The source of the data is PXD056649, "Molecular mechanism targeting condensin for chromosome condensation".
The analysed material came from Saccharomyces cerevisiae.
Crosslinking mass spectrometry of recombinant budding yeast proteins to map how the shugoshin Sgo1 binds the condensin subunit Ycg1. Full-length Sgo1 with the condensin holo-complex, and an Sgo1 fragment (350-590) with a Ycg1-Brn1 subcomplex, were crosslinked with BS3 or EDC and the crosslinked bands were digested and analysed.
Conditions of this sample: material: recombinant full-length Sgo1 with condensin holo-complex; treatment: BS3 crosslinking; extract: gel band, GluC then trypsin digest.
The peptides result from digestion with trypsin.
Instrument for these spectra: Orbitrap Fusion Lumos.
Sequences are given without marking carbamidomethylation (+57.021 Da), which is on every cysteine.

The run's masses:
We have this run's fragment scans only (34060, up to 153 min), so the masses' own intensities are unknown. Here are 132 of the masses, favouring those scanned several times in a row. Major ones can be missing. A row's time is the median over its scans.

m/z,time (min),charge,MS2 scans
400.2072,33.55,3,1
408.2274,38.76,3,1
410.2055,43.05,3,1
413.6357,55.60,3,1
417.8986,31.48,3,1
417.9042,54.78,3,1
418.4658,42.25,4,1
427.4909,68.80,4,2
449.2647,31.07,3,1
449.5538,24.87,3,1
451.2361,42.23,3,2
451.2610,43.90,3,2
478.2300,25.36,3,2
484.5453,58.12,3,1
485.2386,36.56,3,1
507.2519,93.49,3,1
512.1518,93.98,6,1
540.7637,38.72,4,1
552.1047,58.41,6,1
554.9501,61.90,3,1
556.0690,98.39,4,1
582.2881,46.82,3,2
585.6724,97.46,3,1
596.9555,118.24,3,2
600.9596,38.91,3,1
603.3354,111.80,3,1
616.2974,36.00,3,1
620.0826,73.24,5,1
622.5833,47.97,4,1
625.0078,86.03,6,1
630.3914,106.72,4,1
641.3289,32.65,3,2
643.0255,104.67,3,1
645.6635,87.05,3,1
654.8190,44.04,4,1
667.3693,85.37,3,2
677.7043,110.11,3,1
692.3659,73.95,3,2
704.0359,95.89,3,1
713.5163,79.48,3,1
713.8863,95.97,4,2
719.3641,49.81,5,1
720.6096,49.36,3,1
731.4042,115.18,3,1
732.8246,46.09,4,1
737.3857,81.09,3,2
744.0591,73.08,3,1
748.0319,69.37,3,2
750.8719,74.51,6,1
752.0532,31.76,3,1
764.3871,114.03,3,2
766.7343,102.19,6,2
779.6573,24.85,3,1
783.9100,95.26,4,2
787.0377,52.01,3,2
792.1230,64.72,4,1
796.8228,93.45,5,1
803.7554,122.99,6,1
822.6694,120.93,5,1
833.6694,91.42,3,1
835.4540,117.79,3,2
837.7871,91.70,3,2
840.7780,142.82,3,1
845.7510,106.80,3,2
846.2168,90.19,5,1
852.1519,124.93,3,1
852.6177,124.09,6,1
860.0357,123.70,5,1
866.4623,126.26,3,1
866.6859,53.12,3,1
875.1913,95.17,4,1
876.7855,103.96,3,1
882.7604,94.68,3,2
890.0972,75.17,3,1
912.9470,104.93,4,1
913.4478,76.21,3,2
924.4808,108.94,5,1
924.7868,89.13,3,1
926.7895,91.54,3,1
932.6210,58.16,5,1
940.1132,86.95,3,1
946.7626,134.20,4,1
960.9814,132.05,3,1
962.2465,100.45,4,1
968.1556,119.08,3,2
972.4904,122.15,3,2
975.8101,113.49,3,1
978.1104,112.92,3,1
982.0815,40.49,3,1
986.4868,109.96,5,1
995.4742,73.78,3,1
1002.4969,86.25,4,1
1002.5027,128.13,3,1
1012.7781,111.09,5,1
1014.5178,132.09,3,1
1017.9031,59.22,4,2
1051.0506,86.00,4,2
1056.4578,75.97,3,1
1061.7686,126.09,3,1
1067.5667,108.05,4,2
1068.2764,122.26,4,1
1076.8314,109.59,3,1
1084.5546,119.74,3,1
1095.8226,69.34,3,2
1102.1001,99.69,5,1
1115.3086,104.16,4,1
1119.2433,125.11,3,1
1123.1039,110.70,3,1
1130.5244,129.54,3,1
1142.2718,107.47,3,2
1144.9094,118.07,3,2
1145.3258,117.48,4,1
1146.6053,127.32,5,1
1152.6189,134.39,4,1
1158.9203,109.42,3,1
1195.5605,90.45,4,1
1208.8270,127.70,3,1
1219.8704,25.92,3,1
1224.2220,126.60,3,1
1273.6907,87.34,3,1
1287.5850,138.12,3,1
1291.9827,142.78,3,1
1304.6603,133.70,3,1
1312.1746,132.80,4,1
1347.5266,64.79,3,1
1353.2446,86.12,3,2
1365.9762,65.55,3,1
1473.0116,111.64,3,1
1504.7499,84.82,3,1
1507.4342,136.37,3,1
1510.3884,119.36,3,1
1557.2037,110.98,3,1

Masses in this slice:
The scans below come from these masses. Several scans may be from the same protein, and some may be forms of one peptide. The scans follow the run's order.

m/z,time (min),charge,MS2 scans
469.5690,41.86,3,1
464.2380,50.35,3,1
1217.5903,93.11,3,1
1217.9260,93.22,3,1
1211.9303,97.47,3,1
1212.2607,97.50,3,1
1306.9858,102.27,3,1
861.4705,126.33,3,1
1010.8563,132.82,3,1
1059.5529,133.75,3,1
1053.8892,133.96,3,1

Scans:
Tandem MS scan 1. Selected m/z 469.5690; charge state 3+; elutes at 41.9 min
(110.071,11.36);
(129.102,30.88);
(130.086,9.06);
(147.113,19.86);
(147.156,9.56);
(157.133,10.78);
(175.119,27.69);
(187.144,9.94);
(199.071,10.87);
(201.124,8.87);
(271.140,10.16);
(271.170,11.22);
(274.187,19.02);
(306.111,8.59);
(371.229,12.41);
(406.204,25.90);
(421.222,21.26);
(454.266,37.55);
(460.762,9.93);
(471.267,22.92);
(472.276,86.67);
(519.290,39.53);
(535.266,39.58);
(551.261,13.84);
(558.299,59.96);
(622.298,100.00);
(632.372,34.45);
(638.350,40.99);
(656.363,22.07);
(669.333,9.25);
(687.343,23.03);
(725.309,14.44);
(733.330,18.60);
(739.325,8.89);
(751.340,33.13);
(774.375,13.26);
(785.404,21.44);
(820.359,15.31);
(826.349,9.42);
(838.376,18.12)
Likeliest peptide: KLETPSESNM[+15.9949]VR
Match confidence: 99%
Explained peaks: 175.12 y1, 274.19 y2, 371.23 b3, 421.22 y3, 454.27 b4-18, 471.27 y4-64, 472.28 b4, 535.27 y4, 558.30 y5-64, 622.30 y5, 638.35 b6-18, 656.36 b6, 687.34 y6-64, 733.33 y6-18, 751.34 y6, 774.38 y7-64, 785.40 b7, 820.36 y7-18, 838.38 y7

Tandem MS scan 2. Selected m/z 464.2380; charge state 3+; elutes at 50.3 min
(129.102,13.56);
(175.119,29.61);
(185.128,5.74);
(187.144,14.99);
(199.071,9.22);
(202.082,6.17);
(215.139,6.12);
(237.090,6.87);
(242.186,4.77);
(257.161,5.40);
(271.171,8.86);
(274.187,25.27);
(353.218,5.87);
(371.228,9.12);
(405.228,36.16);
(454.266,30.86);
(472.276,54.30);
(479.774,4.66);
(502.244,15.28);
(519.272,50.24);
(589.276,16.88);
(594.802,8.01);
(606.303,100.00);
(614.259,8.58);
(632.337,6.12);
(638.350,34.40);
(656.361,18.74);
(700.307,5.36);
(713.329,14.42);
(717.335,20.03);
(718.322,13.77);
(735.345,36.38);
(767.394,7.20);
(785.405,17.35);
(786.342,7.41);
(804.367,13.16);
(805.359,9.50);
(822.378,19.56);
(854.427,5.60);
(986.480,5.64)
Against scan 1, this peptide measures about 15.99 Da lighter. Recurring here: scan 1's b3, b4, b6, b7, y1 and y2. Shifted by that mass: scan 1's y3 to 405.23, y4 to 519.27, y5 to 606.30, y6 to 735.35, y7 to 822.38.
Likeliest peptide: KLETPSESNMVR
Match confidence: 99%
Explained peaks: 175.12 y1, 202.08 int. SN, 242.19 b2, 257.16 y2-17, 274.19 y2, 353.22 b3-18, 371.23 b3, 405.23 y3, 454.27 b4-18, 472.28 b4, 502.24 y4-17, 519.27 y4, 589.28 y5-17, 606.30 y5, 638.35 b6-18, 656.36 b6, 717.34 y6-18, 718.32 y6-17, 735.35 y6, 767.39 b7-18, 785.41 b7, 804.37 y7-18, 822.38 y7, 854.43 b8-18, 986.48 b9

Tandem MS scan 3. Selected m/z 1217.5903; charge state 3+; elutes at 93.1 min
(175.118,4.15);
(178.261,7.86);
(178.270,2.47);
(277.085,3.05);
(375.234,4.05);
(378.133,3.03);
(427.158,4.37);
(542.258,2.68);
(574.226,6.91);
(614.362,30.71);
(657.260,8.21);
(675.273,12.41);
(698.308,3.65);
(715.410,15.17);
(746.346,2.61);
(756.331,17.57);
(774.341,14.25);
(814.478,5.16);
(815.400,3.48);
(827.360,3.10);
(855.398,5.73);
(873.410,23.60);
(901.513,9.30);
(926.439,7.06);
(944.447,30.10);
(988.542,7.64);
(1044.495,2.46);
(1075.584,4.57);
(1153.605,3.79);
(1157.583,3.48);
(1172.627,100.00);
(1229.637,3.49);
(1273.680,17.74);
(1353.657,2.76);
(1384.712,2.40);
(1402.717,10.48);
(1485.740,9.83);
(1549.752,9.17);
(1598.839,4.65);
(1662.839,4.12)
Likeliest peptide: SSHDFTVVAPSNSGVNTSSLIM[+15.9949]ETPSSSVTPAASLR selected as M+1
Match confidence: 55%
Runners-up: SSHDFTVVAPSNSGVN[+0.9840]TSSLIM[+15.9949]ETPSSSVTPAASLR, 25%; SSHDFTVVAPSN[+0.9840]SGVNTSSLIM[+15.9949]ETPSSSVTPAASLR, 20%
A deamidated peptide is hard to tell from a heavier isotope of the unmodified one.
Explained peaks (best match): 175.12 y1, 277.09 int. M[+15.9949]E, 375.23 y3, 378.13 int. M[+15.9949]ET, 427.16 b4, 542.26 int. PSNSGV, 574.23 b5, 614.36 y6, 657.26 b6-18, 675.27 b6, 715.41 y7, 746.35 a7, 756.33 b7-18, 774.34 b7, 814.48 y8, 855.40 b8-18, 873.41 b8, 901.51 y9, 926.44 b9-18, 944.45 b9, 988.54 y10, 1075.58 y11, 1172.63 y12, 1273.68 y13, 1353.66 y27^2, 1384.71 y14-18, 1402.72 y14, 1549.75 y15, 1598.84 y16-64, 1662.84 y16

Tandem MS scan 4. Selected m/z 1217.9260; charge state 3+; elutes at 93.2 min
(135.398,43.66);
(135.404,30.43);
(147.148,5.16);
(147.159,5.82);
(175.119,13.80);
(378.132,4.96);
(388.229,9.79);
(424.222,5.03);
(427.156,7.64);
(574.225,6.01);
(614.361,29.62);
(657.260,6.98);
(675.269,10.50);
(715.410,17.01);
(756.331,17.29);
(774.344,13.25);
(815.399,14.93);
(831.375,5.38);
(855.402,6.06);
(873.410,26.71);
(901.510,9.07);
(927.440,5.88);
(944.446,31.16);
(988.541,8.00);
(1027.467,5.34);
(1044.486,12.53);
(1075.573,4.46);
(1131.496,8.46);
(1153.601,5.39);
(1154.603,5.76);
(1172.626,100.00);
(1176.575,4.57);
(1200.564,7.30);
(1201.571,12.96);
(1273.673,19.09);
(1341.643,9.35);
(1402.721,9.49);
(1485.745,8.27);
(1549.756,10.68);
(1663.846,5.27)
Likeliest peptide: SSHDFTVVAPSNSGVNTSSLIM[+15.9949]ETPSSSVTPAASLR selected as M+2
Match confidence: 70%
Runners-up: SSHDFTVVAPSNSGVN[+0.9840]TSSLIM[+15.9949]ETPSSSVTPAASLR selected as M+1, 10%; SSHDFTVVAPSN[+0.9840]SGVNTSSLIM[+15.9949]ETPSSSVTPAASLR selected as M+1, 10%
A deamidated peptide is hard to tell from a heavier isotope of the unmodified one.
Explained peaks (best match): 175.12 y1, 378.13 int. M[+15.9949]ET, 427.16 b4, 574.23 b5, 614.36 y6, 657.26 b6-18, 675.27 b6, 715.41 y7, 756.33 b7-18, 774.34 b7, 855.40 b8-18, 873.41 b8, 901.51 y9, 944.45 b9, 988.54 y10, 1075.57 y11, 1172.63 y12, 1273.67 y13, 1402.72 y14, 1485.75 y15-64, 1549.76 y15

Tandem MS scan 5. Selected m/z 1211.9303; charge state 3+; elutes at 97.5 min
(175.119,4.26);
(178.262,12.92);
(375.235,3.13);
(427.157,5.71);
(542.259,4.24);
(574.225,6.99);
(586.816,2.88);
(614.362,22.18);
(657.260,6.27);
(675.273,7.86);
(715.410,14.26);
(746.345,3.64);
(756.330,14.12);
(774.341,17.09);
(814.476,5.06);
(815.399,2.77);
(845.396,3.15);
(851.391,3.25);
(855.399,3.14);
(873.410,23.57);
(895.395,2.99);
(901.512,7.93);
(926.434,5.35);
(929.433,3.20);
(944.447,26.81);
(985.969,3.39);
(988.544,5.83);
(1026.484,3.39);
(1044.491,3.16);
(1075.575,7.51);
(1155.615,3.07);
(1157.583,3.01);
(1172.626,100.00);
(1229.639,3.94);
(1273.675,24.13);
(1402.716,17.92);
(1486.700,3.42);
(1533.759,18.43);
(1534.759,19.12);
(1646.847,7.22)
Likeliest peptide: SSHDFTVVAPSNSGVNTSSLIMETPSSSVTPAASLR
Match confidence: 99%
Explained peaks: 175.12 y1, 375.24 y3, 427.16 b4, 542.26 int. PSNSGV, 574.23 b5, 586.82 y12^2, 614.36 y6, 657.26 b6-18, 675.27 b6, 715.41 y7, 746.35 a7, 756.33 b7-18, 774.34 b7, 814.48 y8, 855.40 b8-18, 873.41 b8, 901.51 y9, 926.43 b9-18, 944.45 b9, 988.54 y10, 1075.58 y11, 1172.63 y12, 1273.68 y13, 1402.72 y14, 1533.76 y15, 1534.76 y15 M+1, 1646.85 y16

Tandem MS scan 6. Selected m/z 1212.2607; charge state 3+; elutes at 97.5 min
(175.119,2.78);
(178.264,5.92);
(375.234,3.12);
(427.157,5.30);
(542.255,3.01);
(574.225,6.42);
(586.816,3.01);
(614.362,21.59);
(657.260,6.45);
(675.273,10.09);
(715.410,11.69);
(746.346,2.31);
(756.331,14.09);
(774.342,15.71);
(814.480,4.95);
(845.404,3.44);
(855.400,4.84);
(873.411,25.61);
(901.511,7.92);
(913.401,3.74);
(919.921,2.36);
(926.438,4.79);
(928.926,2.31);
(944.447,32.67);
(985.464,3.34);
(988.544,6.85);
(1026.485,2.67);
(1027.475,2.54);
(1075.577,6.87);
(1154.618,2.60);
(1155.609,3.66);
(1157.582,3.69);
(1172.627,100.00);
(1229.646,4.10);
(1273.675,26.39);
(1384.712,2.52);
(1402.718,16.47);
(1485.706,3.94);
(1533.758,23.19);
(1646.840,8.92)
Likeliest peptide: SSHDFTVVAPSNSGVNTSSLIMETPSSSVTPAASLR selected as M+1
Match confidence: 95%
Explained peaks: 175.12 y1, 375.23 y3, 427.16 b4, 542.26 int. PSNSGV, 574.23 b5, 586.82 y12^2, 614.36 y6, 657.26 b6-18, 675.27 b6, 715.41 y7, 746.35 a7, 756.33 b7-18, 774.34 b7, 814.48 y8, 855.40 b8-18, 873.41 b8, 901.51 y9, 926.44 b9-18, 928.93 b19-18^2, 944.45 b9, 985.46 b20-18^2, 988.54 y10, 1075.58 y11, 1154.62 y12-18, 1155.61 y12-17, 1172.63 y12, 1273.68 y13, 1384.71 y14-18, 1402.72 y14, 1485.71 b15, 1533.76 y15, 1646.84 y16

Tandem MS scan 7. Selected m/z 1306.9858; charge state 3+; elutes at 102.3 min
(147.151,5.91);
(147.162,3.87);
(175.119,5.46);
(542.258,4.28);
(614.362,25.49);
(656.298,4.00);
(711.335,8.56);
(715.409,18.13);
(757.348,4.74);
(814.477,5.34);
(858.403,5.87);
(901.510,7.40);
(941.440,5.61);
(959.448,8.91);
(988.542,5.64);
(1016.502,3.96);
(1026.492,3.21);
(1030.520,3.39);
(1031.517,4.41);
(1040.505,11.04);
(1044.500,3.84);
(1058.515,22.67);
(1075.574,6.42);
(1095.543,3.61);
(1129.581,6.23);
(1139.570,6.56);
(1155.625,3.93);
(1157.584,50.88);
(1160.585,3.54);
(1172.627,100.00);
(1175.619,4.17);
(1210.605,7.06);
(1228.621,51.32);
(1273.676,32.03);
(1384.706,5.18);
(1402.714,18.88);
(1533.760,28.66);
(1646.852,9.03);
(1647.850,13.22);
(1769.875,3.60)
Compared with scan 5, this peptide measures about 285.17 Da heavier. Shared peaks include scan 5's y9, y10, y11, y12, y13, y14, y15 and y16.
Likeliest peptide: RKSSHDFTVVAPSNSGVN[+0.9840]TSSLIMETPSSSVTPAASLR
Match confidence: 55%
Runners-up: RKSSHDFTVVAPSN[+0.9840]SGVNTSSLIMETPSSSVTPAASLR, 30%
Explained peaks (best match): 175.12 y1, 542.26 int. PSNSGV, 614.36 y6, 715.41 y7, 814.48 y8, 901.51 y9, 988.54 y10, 1075.57 y11, 1172.63 y12, 1273.68 y13, 1384.71 y14-18, 1402.71 y14, 1533.76 y15, 1646.85 y16, 1647.85 y16 M+1

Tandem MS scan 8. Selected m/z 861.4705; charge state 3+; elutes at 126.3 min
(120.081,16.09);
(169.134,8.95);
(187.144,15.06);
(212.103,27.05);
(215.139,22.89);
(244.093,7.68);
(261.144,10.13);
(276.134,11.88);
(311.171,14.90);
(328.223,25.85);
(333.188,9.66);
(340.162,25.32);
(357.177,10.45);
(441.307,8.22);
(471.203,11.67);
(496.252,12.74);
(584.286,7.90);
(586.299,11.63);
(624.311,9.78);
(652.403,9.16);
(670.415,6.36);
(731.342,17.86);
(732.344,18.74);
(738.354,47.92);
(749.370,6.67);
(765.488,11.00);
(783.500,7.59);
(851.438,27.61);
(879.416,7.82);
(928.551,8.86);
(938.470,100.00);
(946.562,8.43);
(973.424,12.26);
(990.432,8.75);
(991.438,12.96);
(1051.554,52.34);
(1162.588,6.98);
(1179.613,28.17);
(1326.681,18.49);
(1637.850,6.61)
Likeliest peptide: TLLIQTIYPNVFQISINQYGTR
Match confidence: 99%
Explained peaks: 120.08 imm(F), 187.14 a2, 212.10 int. PN, 215.14 b2, 276.13 int. FQ, 311.17 int. PNV, 328.22 b3, 333.19 y3, 441.31 b4, 496.25 y4, 586.30 int. PNVFQ, 624.31 y5, 652.40 b6-18, 670.42 b6, 738.35 y6, 765.49 b7-18, 783.50 b7, 851.44 y7, 928.55 b8-18, 938.47 y8, 946.56 b8, 1051.55 y9, 1162.59 y10-17, 1179.61 y10, 1326.68 y11

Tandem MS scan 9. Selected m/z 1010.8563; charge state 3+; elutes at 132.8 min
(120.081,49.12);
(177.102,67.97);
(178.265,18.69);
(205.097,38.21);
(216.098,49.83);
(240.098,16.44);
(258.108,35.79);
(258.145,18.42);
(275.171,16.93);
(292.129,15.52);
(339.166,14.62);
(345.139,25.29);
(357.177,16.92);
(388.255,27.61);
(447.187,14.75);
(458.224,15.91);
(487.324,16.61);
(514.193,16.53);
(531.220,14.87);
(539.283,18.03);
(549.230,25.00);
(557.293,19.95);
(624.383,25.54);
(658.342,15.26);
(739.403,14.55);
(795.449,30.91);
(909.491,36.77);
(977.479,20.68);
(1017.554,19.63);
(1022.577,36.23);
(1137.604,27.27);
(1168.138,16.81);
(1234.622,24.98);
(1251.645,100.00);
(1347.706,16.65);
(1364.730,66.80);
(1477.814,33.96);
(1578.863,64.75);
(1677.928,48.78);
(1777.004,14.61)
Likeliest peptide: GFSQEFTSIEQVVTLINDLNGNHVIQK
Match confidence: 99%
Explained peaks: 120.08 imm(F), 177.10 a2, 205.10 b2, 216.10 int. SQ, 240.10 int. QE-18, 258.11 int. QE, 258.15 y2-17, 275.17 y2, 292.13 b3, 339.17 int. EQV-18, 345.14 int. SQE, 357.18 int. EQV, 388.26 y3, 458.22 int. SIEQ, 487.32 y4, 531.22 b5-18, 549.23 b5, 624.38 y5, 739.40 y13^2, 795.45 y7, 909.49 y8, 1017.55 y18^2, 1022.58 y9, 1137.60 y10, 1168.14 y21^2, 1234.62 y11-17, 1251.65 y11, 1347.71 y12-17, 1364.73 y12, 1477.81 y13, 1578.86 y14, 1677.93 y15, 1777.00 y16

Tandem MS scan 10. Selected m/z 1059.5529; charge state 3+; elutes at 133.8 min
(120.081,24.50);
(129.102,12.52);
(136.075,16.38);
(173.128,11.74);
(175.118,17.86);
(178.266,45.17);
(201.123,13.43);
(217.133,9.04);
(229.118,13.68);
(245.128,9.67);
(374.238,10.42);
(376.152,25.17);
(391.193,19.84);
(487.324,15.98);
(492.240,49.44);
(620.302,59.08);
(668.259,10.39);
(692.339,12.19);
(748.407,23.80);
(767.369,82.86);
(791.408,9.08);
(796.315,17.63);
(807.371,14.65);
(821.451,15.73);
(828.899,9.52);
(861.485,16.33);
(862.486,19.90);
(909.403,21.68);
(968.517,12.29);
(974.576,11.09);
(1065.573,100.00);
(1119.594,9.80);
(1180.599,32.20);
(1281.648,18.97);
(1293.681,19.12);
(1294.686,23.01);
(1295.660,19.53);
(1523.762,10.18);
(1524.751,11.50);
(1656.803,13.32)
Likeliest peptide: DLM[+15.9949]YEQIKPFFLDLILDPFGNYLVQK selected as M+1
Match confidence: 99%
Explained peaks: 120.08 imm(F), 129.10 y1-18, 136.08 imm(Y), 201.12 a2, 217.13 int. PF-28, 229.12 b2, 245.13 int. PF, 374.24 y3, 376.15 b3, 487.32 y4, 668.26 b5, 692.34 int. PFGNYL, 796.32 b6, 821.45 y7, 828.90 b13^2, 909.40 b7, 968.52 y8, 1065.57 y9, 1180.60 y10, 1293.68 y11, 1294.69 y11 M+1, 1523.76 b12-18, 1524.75 b12-17, 1656.80 b13

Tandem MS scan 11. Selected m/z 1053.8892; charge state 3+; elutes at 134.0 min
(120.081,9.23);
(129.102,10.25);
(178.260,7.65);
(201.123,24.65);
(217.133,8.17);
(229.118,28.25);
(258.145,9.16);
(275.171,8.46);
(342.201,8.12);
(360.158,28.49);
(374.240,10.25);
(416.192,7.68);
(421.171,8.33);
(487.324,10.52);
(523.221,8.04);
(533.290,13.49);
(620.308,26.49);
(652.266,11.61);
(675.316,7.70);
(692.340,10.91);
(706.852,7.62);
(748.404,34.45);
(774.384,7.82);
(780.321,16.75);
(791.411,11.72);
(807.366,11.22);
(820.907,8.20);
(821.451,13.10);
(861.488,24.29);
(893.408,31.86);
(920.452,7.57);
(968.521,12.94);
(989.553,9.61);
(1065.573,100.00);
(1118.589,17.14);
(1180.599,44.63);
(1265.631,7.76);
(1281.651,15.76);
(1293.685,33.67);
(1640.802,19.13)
Likeliest peptide: DLMYEQIKPFFLDLILDPFGNYLVQK
Match confidence: 99%
Explained peaks: 120.08 imm(F), 129.10 y1-18, 201.12 a2, 229.12 b2, 258.15 y2-17, 275.17 y2, 342.20 int. LDL, 360.16 b3, 374.24 y3, 416.19 int. PFGN, 421.17 int. YEQ, 487.32 y4, 523.22 b4, 533.29 y9^2, 620.31 int. PFFLD, 652.27 b5, 692.34 int. PFGNYL, 706.85 b11^2, 780.32 b6, 820.91 b13^2, 821.45 y7, 893.41 b7, 968.52 y8, 1065.57 y9, 1180.60 y10, 1265.63 b10, 1293.69 y11, 1640.80 b13

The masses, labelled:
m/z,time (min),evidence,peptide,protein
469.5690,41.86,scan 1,KLETPSESNM[+15.9949]VR,MPT5
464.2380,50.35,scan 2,KLETPSESNMVR,MPT5
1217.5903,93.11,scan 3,SSHDFTVVAPSNSGVNTSSLIM[+15.9949]ETPSSSVTPAASLR selected as M+1 (uncertain),MPT5
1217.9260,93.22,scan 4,SSHDFTVVAPSNSGVNTSSLIM[+15.9949]ETPSSSVTPAASLR selected as M+2 (uncertain),MPT5
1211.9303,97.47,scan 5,SSHDFTVVAPSNSGVNTSSLIMETPSSSVTPAASLR,MPT5
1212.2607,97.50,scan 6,SSHDFTVVAPSNSGVNTSSLIMETPSSSVTPAASLR selected as M+1,MPT5
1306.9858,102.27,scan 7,RKSSHDFTVVAPSNSGVN[+0.9840]TSSLIMETPSSSVTPAASLR (uncertain),MPT5
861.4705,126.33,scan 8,TLLIQTIYPNVFQISINQYGTR,MPT5
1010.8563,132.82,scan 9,GFSQEFTSIEQVVTLINDLNGNHVIQK,MPT5
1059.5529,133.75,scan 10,DLM[+15.9949]YEQIKPFFLDLILDPFGNYLVQK selected as M+1,MPT5
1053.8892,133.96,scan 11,DLMYEQIKPFFLDLILDPFGNYLVQK,MPT5

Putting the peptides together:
- Scans 1, 2, 3, 4, 5, 6, 7, 8, 9, 10 and 11: 6 peptides of Suppressor protein MPT5 (MPT5, P39016). These scans cover residues 136-173, 231-268, 279-300 and 321-347 of its 859 residues.